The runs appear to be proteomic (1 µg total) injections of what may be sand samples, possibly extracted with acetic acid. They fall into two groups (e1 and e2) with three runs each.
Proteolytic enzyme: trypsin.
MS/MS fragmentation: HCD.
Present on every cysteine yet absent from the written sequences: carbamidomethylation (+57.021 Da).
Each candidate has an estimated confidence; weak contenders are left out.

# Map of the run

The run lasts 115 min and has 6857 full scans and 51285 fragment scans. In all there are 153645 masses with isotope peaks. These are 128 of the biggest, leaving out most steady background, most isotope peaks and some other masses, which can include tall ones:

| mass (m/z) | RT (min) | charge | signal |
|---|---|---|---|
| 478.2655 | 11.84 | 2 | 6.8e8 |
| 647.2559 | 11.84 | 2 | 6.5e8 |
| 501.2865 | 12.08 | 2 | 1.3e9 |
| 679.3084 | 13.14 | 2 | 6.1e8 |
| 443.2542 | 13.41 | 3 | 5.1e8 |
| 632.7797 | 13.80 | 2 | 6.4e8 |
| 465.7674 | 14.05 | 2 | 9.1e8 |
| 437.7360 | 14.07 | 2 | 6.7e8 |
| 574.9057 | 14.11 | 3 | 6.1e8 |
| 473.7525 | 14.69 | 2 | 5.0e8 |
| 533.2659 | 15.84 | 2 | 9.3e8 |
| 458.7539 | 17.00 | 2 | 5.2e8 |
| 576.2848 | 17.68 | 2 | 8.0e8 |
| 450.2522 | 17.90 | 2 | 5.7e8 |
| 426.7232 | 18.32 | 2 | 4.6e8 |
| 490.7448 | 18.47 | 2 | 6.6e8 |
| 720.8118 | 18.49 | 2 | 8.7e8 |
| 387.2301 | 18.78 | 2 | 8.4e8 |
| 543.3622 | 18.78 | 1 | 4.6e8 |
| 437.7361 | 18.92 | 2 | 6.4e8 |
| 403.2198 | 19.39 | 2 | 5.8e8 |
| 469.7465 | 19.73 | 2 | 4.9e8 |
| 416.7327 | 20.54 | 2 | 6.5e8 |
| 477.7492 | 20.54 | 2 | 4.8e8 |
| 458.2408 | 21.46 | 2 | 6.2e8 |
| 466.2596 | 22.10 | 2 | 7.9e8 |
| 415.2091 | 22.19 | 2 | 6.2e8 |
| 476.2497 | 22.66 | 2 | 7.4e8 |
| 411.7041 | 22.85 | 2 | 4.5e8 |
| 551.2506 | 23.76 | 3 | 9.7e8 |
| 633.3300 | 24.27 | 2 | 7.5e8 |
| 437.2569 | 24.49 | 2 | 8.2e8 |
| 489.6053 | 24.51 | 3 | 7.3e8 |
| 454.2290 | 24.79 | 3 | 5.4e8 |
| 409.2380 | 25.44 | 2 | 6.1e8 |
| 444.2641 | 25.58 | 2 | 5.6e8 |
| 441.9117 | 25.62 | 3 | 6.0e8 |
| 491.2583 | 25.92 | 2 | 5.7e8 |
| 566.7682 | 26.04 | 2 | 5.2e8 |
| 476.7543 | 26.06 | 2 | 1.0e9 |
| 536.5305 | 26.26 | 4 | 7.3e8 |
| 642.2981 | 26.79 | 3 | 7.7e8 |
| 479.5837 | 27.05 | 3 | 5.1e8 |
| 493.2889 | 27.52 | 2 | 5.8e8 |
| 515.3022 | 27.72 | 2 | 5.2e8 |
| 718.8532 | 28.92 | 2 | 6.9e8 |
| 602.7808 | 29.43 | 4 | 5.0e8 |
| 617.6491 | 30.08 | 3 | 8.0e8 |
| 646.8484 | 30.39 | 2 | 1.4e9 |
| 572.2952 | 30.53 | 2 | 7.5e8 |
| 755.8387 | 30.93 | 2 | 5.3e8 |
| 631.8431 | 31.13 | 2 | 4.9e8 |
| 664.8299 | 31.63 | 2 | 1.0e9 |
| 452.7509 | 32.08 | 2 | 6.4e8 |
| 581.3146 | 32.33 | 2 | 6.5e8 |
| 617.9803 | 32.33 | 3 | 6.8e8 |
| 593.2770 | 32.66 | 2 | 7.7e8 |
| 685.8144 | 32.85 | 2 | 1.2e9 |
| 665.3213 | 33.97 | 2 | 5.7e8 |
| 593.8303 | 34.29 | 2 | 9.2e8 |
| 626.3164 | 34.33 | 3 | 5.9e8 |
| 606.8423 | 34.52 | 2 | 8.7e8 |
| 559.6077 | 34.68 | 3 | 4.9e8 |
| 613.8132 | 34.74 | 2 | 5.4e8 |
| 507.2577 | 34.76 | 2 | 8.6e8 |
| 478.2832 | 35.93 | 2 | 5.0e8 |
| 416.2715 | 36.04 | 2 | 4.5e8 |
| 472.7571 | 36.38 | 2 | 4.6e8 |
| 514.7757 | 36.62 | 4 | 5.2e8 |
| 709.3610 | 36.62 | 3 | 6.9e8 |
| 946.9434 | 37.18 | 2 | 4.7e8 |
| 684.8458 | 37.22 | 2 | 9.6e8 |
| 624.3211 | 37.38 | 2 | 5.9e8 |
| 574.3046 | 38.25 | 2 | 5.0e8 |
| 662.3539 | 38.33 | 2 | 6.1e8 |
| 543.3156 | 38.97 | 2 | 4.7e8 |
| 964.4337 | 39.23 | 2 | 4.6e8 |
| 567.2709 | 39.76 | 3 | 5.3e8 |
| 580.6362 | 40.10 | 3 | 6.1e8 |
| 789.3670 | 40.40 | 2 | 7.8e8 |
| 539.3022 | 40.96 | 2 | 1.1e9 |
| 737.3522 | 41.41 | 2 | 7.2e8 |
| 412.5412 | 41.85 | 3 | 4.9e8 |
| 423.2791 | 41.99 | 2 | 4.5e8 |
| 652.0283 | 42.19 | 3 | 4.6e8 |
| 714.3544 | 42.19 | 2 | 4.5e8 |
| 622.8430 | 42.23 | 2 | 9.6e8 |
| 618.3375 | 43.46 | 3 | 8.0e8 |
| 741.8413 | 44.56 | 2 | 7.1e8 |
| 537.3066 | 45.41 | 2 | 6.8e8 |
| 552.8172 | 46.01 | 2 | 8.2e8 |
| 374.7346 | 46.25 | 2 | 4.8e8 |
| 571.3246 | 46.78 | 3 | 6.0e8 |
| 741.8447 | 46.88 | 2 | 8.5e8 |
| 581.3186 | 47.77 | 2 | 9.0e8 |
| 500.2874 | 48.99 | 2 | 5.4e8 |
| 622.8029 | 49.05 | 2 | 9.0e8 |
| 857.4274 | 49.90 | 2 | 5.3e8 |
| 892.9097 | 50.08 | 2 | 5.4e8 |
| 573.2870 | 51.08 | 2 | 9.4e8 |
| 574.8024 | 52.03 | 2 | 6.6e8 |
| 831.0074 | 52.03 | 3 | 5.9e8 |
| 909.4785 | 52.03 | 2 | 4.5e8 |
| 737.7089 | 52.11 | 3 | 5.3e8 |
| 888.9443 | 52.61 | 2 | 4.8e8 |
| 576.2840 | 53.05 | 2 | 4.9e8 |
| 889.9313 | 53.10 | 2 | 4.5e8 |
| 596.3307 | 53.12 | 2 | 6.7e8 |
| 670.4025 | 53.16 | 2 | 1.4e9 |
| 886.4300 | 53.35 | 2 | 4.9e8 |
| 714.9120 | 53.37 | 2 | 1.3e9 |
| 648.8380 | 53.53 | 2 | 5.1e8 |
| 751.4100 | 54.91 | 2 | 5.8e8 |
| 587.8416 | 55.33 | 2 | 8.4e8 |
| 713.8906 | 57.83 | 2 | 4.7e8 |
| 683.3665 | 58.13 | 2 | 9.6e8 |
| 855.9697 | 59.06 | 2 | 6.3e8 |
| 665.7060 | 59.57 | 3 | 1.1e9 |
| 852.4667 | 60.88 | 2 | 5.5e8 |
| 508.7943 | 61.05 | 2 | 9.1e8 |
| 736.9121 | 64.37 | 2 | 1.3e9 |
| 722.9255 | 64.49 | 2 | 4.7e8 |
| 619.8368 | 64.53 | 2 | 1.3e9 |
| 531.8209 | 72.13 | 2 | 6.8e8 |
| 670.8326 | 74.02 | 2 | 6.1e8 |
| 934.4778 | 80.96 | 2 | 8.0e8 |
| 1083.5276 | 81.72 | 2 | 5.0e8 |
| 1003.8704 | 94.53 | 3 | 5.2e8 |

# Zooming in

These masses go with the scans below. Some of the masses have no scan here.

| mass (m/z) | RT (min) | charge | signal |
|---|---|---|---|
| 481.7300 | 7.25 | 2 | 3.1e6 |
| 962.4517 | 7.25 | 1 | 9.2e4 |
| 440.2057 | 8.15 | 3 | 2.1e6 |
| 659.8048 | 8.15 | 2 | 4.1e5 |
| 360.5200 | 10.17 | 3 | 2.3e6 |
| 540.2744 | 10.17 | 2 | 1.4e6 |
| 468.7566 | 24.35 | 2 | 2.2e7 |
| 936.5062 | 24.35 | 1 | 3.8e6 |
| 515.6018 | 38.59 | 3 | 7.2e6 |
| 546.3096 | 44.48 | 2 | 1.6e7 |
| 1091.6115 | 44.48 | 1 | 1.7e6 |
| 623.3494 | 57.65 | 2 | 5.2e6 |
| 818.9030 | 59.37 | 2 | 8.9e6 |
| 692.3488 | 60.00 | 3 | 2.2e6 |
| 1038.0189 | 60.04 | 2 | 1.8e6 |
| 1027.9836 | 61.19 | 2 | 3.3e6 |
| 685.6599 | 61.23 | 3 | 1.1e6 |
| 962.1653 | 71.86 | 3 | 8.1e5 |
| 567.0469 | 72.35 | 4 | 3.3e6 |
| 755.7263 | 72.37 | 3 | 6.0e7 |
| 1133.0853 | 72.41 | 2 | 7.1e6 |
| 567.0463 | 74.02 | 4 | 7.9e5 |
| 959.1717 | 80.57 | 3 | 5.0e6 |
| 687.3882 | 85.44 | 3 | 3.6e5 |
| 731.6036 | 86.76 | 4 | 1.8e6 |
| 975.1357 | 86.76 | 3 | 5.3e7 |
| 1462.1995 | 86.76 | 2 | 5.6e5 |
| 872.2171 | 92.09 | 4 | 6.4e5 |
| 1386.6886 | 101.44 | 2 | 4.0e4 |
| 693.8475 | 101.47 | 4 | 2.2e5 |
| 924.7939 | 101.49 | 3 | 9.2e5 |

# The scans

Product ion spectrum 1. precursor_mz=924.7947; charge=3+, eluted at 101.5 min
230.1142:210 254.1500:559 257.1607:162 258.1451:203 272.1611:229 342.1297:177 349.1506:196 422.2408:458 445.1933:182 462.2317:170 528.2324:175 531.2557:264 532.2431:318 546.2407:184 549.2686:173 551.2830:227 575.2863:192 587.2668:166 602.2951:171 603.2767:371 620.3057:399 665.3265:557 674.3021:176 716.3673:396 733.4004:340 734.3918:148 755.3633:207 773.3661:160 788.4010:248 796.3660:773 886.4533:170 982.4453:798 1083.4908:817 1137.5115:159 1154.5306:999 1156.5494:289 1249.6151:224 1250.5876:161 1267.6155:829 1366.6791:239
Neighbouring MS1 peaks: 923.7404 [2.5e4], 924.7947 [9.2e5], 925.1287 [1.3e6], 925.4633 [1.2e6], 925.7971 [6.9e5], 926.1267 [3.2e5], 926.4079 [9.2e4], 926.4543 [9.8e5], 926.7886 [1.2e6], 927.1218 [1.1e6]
Best hit: ASLYNAISVEETQVLATWMNEFQK
ID confidence: high, 99%
Fragment matches:
y9 1154.5306
y10 1267.6155
y8 1083.4908
y7 982.4453
y6 796.3660
b3-H2O 254.1500
y5 665.3265
y3 422.2408
b6 620.3057
b7-NH3 716.3673
b6-NH3 603.2767
b5-NH3 532.2431
b5-H2O 531.2557
y11 1366.6791
b3 272.1611
y4 551.2830
y10-H2O 1249.6151
internal TQ 230.1142
y2-NH3 258.1451
internal YNA 349.1506
internal SVEE 445.1933
b5 549.2686
b6-H2O 602.2951
internal LYNA 462.2317
y2-H2O 257.1607
y10-NH3 1250.5876
y9-NH3 1137.5115

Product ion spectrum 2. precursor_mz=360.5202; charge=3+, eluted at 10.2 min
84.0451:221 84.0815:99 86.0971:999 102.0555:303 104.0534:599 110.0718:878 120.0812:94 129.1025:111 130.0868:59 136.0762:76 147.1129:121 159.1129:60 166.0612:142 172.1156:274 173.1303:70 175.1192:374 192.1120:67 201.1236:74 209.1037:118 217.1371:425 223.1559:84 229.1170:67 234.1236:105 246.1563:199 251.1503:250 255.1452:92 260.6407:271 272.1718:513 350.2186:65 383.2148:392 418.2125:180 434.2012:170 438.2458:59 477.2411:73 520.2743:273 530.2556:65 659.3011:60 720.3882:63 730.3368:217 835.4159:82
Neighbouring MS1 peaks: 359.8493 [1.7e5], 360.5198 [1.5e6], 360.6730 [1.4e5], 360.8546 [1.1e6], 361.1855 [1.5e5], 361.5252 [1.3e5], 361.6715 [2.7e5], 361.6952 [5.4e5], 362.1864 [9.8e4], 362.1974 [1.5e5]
Best hit: MIDSLHHAR
ID confidence: high, 99%
Fragment matches:
immonium L/I 86.0971
immonium H 110.0718
immonium M 104.0534
a2 217.1371
y3 383.2148
y1 175.1192
y4 520.2743
y4²⁺ 260.6407
internal LH 251.1503
y2 246.1563
y7²⁺ 418.2125
internal HA 209.1037
internal LH-CO 223.1559
y7 835.4159
internal SL 201.1236
internal SL-CO 173.1303
internal ID 229.1170
y3²⁺ 192.1120
y6 720.3882

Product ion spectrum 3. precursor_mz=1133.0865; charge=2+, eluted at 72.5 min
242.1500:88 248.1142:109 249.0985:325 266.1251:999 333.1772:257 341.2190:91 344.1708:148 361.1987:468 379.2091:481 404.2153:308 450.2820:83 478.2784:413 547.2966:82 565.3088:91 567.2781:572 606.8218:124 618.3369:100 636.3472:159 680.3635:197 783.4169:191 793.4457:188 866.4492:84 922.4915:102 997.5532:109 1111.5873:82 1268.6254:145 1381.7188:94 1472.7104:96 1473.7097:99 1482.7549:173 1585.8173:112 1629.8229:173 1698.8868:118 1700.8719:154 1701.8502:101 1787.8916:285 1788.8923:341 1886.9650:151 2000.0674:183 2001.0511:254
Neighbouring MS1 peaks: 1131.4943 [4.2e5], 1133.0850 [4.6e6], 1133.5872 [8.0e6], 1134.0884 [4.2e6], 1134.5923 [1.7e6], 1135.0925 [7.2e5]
Best hit: HQLVSAFTLNTMELIYAGEK
ID confidence: high, 99%
Fragment matches:
b2 266.1251
y5 567.2781
b3 379.2091
b3-H2O 361.1987
b4 478.2784
y16 M+1 1788.8923
b2-NH3 249.0985
y4 404.2153
y16 1787.8916
y3 333.1772
y6 680.3635
b7 783.4169
y7 793.4457
y18 2000.0674
y14 1629.8229
y13 1482.7549
b6 636.3472
y15 1700.8719
y17 1886.9650
y11 1268.6254
b11²⁺ 606.8218
b15 1698.8868
b14 1585.8173
b2-H2O 248.1142
b9 997.5532
y8 922.4915
b6-H2O 618.3369
b13 M+1 1473.7097
b13 1472.7104
y12 1381.7188
internal QLV 341.2190
b5 565.3088
internal QL 242.1500
b8-H2O 866.4492
a4 450.2820
b5-H2O 547.2966
b10 1111.5873

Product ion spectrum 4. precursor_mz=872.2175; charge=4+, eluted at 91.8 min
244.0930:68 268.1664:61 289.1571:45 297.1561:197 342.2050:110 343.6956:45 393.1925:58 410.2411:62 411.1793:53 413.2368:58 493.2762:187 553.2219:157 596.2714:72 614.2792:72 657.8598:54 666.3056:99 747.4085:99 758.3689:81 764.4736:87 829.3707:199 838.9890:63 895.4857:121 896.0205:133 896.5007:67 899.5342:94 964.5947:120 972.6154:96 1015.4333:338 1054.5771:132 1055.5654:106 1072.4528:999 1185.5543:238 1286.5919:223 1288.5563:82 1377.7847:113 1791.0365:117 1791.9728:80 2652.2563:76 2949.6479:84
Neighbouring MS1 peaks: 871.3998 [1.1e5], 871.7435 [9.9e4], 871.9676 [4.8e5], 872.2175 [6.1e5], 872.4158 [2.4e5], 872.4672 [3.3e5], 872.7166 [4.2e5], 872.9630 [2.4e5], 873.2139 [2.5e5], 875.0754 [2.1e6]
Best hit: IDLAQDGLSIANVRPLIPQALTIGGEYICSMR via the M+1 peak
ID confidence: fairly high, 85%
Alternative assignments: something else [very low, 15%]
Fragment matches:
y9 1072.4528
y8 1015.4333
y10 1185.5543
y11 1286.5919
y6 829.3707
internal PQA 297.1561
y4 553.2219
b3 342.2050
y5 666.3056
internal QD 244.0930
internal IPQA 410.2411
y3 393.1925
b4 413.2368

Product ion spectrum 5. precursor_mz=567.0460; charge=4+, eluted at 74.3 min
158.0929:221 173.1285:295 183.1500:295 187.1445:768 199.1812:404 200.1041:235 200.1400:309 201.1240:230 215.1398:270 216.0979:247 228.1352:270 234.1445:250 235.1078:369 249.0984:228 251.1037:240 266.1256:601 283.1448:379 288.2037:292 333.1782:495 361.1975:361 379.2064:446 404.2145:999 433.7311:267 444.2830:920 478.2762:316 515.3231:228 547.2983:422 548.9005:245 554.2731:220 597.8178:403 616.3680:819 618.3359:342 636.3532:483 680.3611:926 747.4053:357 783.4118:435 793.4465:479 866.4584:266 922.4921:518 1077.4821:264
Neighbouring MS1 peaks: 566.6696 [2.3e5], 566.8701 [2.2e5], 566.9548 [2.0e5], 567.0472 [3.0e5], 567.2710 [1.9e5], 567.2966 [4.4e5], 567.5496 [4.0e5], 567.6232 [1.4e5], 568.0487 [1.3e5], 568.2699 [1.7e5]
Same neutral mass as scan 3, at another charge, but 2 min later. Shared peaks include that scan's b4, b6, b7, y3, y4, y6, y7 and y8.
Best hit: HQLVSAFTLNTMELIYAGEK
ID confidence: high, 99%
Fragment matches:
y4 404.2145
y6 680.3611
internal TL-CO 187.1445
b2 266.1256
y8 922.4921
y3 333.1782
b6 636.3532
y7 793.4465
b3 379.2064
b7 783.4118
b5-H2O 547.2983
b11-H2O²⁺ 597.8178
internal YA 235.1078
b3-H2O 361.1975
b6-H2O 618.3359
b4 478.2762
internal LN-CO 200.1400
internal TL 215.1398
internal LN 228.1352
b8-H2O²⁺ 433.7311
b8-H2O 866.4584
internal NT 216.0979
b2-NH3 249.0984

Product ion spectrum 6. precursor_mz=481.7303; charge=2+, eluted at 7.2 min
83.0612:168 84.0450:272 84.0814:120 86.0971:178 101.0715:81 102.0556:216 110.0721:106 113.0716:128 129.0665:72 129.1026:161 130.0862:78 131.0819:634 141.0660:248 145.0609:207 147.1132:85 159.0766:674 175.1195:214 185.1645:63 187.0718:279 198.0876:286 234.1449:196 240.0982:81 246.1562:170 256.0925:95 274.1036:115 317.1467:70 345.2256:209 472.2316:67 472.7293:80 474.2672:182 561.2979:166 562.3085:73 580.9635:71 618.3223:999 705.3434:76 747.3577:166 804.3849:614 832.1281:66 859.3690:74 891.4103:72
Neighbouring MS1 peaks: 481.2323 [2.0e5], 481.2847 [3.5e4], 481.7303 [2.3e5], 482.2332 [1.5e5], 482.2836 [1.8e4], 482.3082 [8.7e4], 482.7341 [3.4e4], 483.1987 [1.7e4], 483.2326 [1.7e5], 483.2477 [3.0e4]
Best hit: ASGEGSEVAR
ID confidence: high, 99%
Fragment matches:
y6 618.3223
b2 159.0766
a2 131.0819
y8 804.3849
b3-H2O 198.0876
internal GE 187.0718
immonium E-H2O 84.0450
b2-H2O 141.0660
immonium E 102.0556
y1 175.1195
y3 345.2256
internal SG 145.0609
y4 474.2672
y2 246.1562
y7 747.3577
y5 561.2979
internal SGE 274.1036
internal SGE-H2O 256.0925
precursor-H2O²⁺ 472.7293
y9 891.4103

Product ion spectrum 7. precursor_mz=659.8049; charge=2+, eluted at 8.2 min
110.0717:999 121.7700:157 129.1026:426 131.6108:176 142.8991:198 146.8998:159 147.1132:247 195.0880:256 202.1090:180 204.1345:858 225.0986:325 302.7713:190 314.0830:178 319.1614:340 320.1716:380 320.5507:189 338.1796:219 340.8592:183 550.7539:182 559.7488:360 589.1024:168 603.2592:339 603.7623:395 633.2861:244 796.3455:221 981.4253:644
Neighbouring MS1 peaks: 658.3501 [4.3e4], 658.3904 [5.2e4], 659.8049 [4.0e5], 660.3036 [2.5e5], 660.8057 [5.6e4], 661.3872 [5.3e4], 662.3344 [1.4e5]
Best hit: ISHGQYAENN(+0.98)GK
ID confidence: high, 98%
Fragment matches:
immonium H 110.0717
y2 204.1345
y9 981.4253
y1-H2O 129.1026
y11²⁺ M+1 603.7623
b3-H2O 320.1716
y10²⁺ 559.7488
y3 319.1614
y11²⁺ 603.2592
internal SH 225.0986
internal HG 195.0880
y1 147.1132
y6 633.2861
y7 796.3455
b3 338.1796

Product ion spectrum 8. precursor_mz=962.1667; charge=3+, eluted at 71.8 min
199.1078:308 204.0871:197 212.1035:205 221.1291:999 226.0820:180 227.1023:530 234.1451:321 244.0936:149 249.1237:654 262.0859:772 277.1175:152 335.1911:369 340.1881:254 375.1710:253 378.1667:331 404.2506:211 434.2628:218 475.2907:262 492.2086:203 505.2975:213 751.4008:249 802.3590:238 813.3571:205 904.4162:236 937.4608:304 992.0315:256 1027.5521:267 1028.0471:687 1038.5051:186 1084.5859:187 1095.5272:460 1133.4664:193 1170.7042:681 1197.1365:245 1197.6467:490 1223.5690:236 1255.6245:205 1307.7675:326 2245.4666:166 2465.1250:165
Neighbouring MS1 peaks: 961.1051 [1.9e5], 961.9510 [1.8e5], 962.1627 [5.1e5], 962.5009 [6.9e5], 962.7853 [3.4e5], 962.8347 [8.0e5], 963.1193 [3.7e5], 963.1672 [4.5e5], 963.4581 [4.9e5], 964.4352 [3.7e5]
Best hit: TFENPEIAGADDFAVHPILQTIAVSTK
ID confidence: fairly high, 90%
Fragment matches:
a2 221.1291
y11 1170.7042
b2 249.1237
y23²⁺ M+1 1197.6467
y3 335.1911
b3 378.1667
y12 1307.7675
y20²⁺ 1027.5521
y19²⁺ 992.0315
internal PEI 340.1881
y23²⁺ 1197.1365
y4 434.2628
y5 505.2975
b4 492.2086
internal GAD 244.0936

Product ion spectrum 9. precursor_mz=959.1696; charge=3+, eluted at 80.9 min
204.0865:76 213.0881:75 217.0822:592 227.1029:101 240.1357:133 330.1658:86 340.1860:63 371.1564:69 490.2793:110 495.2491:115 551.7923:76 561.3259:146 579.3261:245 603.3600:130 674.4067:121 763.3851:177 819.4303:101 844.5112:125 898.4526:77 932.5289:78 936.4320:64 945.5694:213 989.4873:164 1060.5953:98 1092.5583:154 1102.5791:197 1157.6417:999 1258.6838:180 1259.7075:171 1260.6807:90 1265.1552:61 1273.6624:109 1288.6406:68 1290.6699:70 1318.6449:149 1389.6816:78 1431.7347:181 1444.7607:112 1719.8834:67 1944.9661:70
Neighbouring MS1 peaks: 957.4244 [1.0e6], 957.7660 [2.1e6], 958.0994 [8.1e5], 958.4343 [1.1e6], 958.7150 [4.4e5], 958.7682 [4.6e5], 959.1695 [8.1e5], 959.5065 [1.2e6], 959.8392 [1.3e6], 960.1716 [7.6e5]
Best hit: SEIPAAIHLCPEIWTPDTGLLTEALK
ID confidence: high, 99%
Fragment matches:
y11 1157.6417
b2 217.0822
y11²⁺ 579.3261
y9 945.5694
b13 1431.7347
y12 1258.6838
b10 1092.5583
b12 1318.6449
y5 561.3259
internal PAA 240.1357
internal PAAIHL 603.3600
y8 844.5112
y6 674.4067
y13 1444.7607
internal PAAIH 490.2793
y23²⁺ 1273.6624
internal PE 227.1029
b8 819.4303
y10 1060.5953
b3 330.1658
b9 932.5289
internal PD 213.0881
internal PDTG 371.1564
internal EIP 340.1860
y23-NH3²⁺ 1265.1552

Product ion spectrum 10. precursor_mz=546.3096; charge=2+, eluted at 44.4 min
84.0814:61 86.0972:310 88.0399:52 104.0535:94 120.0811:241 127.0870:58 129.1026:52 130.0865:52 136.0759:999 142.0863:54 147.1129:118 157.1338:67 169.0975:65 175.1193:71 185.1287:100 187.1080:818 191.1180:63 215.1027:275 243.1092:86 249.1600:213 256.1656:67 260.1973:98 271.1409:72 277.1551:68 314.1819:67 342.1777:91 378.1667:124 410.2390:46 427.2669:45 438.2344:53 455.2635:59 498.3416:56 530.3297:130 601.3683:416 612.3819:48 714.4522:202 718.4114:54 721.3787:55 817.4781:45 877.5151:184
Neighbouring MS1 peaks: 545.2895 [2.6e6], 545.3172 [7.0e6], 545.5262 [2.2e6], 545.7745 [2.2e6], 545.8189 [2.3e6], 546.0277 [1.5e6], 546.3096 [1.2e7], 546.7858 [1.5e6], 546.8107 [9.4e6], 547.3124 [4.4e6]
Best hit: DVYLAGNVLK
ID confidence: high, 99%
Fragment matches:
immonium Y 136.0759
a2 187.1080
y6 601.3683
immonium L/I 86.0972
b2 215.1027
internal YL-CO 249.1600
y7 714.4522
y8 877.5151
y5 530.3297
b3 378.1667
y1 147.1129
internal LA 185.1287
y2 260.1973
internal AGNV 342.1777
internal AGN 243.1092
internal GNV 271.1409
internal YL 277.1551
internal LA-CO 157.1338
immonium K-NH3 84.0814
y1-NH3 130.0865
a1 88.0399
y1-H2O 129.1026

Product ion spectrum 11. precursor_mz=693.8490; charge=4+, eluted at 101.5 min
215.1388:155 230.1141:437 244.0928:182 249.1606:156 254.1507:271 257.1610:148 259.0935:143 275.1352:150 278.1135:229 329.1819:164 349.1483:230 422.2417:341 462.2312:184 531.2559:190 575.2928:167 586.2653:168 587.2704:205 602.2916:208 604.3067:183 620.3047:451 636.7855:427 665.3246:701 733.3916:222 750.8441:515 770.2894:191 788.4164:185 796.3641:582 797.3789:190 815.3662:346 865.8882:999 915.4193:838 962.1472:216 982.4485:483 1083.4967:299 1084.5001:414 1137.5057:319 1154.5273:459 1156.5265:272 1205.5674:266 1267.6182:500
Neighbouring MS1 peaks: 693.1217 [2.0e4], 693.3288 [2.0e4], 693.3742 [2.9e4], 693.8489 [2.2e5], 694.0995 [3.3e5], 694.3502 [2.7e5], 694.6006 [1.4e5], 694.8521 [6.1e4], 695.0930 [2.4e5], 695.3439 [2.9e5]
The same neutral mass as scan 1, at another charge and at about the same time. Recurring here: scan 1's b6, y3, y5, y6, y7, y8, y9 and y10.
Best hit: ASLYNAISVEETQVLATWMNEFQK
ID confidence: fairly high, 90%
Fragment matches:
y5 665.3246
y6 796.3641
y10 1267.6182
y7 982.4485
y9 1154.5273
b6 620.3047
y3 422.2417
y9-NH3 1137.5057
y8 1083.4967
b3-H2O 254.1507
b7 733.3916
b6-H2O 602.2916
b5-H2O 531.2559
internal TQV 329.1819
y2-H2O 257.1610

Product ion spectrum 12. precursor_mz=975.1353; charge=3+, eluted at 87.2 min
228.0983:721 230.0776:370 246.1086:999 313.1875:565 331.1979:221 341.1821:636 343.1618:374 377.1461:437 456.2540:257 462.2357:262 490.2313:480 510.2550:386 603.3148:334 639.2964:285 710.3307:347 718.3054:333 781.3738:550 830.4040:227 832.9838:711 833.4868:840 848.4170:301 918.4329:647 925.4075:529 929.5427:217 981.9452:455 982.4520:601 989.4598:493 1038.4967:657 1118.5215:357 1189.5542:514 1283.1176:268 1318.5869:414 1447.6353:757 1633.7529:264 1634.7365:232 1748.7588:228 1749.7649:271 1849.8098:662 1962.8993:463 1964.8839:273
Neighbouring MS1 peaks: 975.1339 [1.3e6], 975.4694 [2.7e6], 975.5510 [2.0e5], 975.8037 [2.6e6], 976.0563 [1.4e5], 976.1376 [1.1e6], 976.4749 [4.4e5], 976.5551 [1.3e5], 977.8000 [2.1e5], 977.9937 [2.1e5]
Best hit: SGTIFDNIIITDSVEEAEAHAAETFDK
ID confidence: high, 99%
Fragment matches:
b3 246.1086
y13 1447.6353
b3-H2O 228.0983
y17 1849.8098
y19²⁺ 1038.4967
y8 918.4329
b4-H2O 341.1821
y18²⁺ M+1 982.4520
y7 781.3738
y17²⁺ 925.4075
y11 1189.5542
y9 989.4598
internal IFDN 490.2313
y18 1962.8993
y18²⁺ 981.9452
internal FDN 377.1461
y12 1318.5869
y4 510.2550
internal DNI 343.1618
internal DN 230.0776
y10 1118.5215
y6 710.3307
b7-NH3 718.3054
b8 848.4170
y5 639.2964
y16 M+1 1749.7649
y23²⁺ 1283.1176
y15 1633.7529
y16 1748.7588
b8-H2O 830.4040

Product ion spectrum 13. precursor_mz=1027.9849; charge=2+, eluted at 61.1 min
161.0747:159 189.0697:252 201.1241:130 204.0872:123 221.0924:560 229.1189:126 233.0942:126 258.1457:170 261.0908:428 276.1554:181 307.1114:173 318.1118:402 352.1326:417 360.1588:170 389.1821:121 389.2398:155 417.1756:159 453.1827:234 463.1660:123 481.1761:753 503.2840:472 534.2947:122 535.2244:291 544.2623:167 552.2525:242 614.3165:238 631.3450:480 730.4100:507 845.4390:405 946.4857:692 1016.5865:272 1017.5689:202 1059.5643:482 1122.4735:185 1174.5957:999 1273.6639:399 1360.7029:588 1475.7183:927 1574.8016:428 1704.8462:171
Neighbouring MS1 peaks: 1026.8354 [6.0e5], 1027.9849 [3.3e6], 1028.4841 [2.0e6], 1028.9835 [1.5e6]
Best hit: YGMEVDSVDLTDVQNLEK
ID confidence: high, 99%
Fragment matches:
y10 1174.5957
y13 1475.7183
b4 481.1761
y8 946.4857
y12 1360.7029
b2 221.0924
y6 730.4100
y9 1059.5643
y5 631.3450
y4 503.2840
internal ME 261.0908
y14 1574.8016
b3 352.1326
y7 845.4390
internal GME 318.1118
y11 1273.6639
internal GM 189.0697
y5-NH3 614.3165
a4 453.1827
y2 276.1554
y2-H2O 258.1457
internal MEV 360.1588
internal GM-CO 161.0747
y3 389.2398
internal EV-CO 201.1241
internal EV 229.1189
internal ME-CO 233.0942
b4-H2O 463.1660

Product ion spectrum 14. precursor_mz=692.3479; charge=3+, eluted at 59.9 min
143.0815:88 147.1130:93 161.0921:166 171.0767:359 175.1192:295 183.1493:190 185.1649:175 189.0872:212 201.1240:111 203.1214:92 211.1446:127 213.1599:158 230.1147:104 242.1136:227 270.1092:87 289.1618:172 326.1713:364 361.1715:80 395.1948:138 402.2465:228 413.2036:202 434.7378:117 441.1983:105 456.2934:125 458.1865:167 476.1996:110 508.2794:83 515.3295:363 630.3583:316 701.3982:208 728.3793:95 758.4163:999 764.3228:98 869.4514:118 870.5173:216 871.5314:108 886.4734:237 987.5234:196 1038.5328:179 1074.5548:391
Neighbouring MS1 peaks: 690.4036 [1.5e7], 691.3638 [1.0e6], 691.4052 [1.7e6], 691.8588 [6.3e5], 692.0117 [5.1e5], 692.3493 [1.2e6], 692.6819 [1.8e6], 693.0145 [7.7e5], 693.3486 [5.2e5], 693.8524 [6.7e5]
Best hit: STATDPIDSISTQGADILNR
ID confidence: high, 99%
Fragment matches:
y7 758.4163
y10 1074.5548
internal DPI 326.1713
y4 515.3295
b2-H2O 171.0767
y5 630.3583
y1 175.1192
y8 886.4734
y3 402.2465
b3-H2O 242.1136
b2 189.0872
y6 701.3982
internal PIDS 413.2036
y9 987.5234
internal PI-CO 183.1493
y2 289.1618
b5-H2O 458.1865
a2 161.0921
internal PI 211.1446
y8-NH3 869.4514
y8-H2O²⁺ 434.7378
internal SI 201.1240
b5 476.1996
internal DPID 441.1983
internal TQ 230.1147
b4 361.1715

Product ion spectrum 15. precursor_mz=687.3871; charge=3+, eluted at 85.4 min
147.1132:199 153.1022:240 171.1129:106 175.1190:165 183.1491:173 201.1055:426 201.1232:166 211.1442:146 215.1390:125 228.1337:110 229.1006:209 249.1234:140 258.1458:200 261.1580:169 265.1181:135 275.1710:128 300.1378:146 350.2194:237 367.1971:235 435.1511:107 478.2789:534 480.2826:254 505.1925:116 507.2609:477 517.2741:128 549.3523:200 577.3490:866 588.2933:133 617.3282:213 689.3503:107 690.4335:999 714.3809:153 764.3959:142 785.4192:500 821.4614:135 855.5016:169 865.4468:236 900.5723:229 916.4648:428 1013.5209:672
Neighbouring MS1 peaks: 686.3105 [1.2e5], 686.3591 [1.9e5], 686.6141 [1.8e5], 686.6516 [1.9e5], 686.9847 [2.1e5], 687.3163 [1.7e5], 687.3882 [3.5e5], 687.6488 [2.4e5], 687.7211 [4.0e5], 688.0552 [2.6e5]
Best hit: NLLHVIPIFPMASFIGYK
ID confidence: high, 99%
Fragment matches:
b6 690.4335
b5 577.3490
y9 1013.5209
b4 478.2789
y7 785.4192
y9²⁺ 507.2609
y8 916.4648
internal PM-CO 201.1055
y4 480.2826
internal LHV 350.2194
y3 367.1971
b8 900.5723
internal PM 229.1006
a5 549.3523
y1 147.1132
internal IP-CO 183.1491
internal IF 261.1580
y6 714.3809
internal IP 211.1442
internal PMA 300.1378
b2 228.1337
internal IG 171.1129

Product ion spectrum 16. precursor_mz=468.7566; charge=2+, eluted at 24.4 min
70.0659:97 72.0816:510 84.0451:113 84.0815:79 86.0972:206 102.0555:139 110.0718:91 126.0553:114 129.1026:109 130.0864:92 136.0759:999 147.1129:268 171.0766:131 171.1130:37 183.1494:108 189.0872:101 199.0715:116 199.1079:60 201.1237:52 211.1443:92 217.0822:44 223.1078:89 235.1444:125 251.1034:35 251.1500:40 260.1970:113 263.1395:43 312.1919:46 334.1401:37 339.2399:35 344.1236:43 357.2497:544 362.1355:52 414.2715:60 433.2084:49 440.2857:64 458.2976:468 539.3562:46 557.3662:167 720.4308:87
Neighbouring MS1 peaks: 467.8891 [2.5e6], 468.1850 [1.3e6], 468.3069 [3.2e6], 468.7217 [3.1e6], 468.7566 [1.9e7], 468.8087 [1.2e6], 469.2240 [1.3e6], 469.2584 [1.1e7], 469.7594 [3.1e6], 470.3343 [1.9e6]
Best hit: ESYVTPLK
ID confidence: high, 99%
Fragment matches:
immonium Y 136.0759
y3 357.2497
immonium V 72.0816
y4 458.2976
y1 147.1129
immonium L/I 86.0972
y5 557.3662
a1 102.0555
internal YV-CO 235.1444
b2-H2O 199.0715
immonium E-H2O 84.0451
y2 260.1970
y1-H2O 129.1026
internal PL-CO 183.1494
a2 189.0872
immonium P 70.0659
internal PL 211.1443
y1-NH3 130.0864
internal SY-CO 223.1078
y6 720.4308
immonium K-NH3 84.0815
y4-H2O 440.2857
internal TP 199.1079
b3-H2O 362.1355
internal VT 201.1237
internal TPL 312.1919
y5-H2O 539.3562
b2 217.0822
internal YV 263.1395
internal TP-CO 171.1130
y3-H2O 339.2399
internal SY 251.1034

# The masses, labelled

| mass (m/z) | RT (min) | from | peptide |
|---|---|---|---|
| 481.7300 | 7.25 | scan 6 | ASGEGSEVAR |
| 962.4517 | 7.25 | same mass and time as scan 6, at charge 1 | ASGEGSEVAR |
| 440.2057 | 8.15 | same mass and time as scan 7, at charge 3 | ISHGQYAENN(+0.98)GK |
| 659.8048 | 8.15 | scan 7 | ISHGQYAENN(+0.98)GK |
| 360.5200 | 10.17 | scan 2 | MIDSLHHAR |
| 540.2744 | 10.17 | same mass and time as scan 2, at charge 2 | MIDSLHHAR |
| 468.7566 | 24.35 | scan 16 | ESYVTPLK |
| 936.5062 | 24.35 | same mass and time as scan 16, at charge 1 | ESYVTPLK |
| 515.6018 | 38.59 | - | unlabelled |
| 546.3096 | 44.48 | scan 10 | DVYLAGNVLK |
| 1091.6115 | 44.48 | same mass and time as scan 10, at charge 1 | DVYLAGNVLK |
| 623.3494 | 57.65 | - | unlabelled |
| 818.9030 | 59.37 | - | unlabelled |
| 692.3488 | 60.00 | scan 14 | STATDPIDSISTQGADILNR |
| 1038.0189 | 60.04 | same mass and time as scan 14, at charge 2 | STATDPIDSISTQGADILNR |
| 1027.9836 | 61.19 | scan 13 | YGMEVDSVDLTDVQNLEK |
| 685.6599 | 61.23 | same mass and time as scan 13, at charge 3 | YGMEVDSVDLTDVQNLEK |
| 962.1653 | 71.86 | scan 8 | TFENPEIAGADDFAVHPILQTIAVSTK |
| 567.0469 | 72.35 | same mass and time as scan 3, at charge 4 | HQLVSAFTLNTMELIYAGEK |
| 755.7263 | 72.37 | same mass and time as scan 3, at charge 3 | HQLVSAFTLNTMELIYAGEK |
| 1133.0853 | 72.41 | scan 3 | HQLVSAFTLNTMELIYAGEK |
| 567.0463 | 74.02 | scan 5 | HQLVSAFTLNTMELIYAGEK |
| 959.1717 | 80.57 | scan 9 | SEIPAAIHLCPEIWTPDTGLLTEALK |
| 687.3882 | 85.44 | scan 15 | NLLHVIPIFPMASFIGYK |
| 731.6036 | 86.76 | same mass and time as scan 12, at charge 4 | SGTIFDNIIITDSVEEAEAHAAETFDK |
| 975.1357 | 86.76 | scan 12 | SGTIFDNIIITDSVEEAEAHAAETFDK |
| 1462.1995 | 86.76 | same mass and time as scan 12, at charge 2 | SGTIFDNIIITDSVEEAEAHAAETFDK |
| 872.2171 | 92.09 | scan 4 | IDLAQDGLSIANVRPLIPQALTIGGEYICSMR via the M+1 peak |
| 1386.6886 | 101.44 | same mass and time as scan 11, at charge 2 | ASLYNAISVEETQVLATWMNEFQK |
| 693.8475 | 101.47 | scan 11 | ASLYNAISVEETQVLATWMNEFQK |
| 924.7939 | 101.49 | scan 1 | ASLYNAISVEETQVLATWMNEFQK |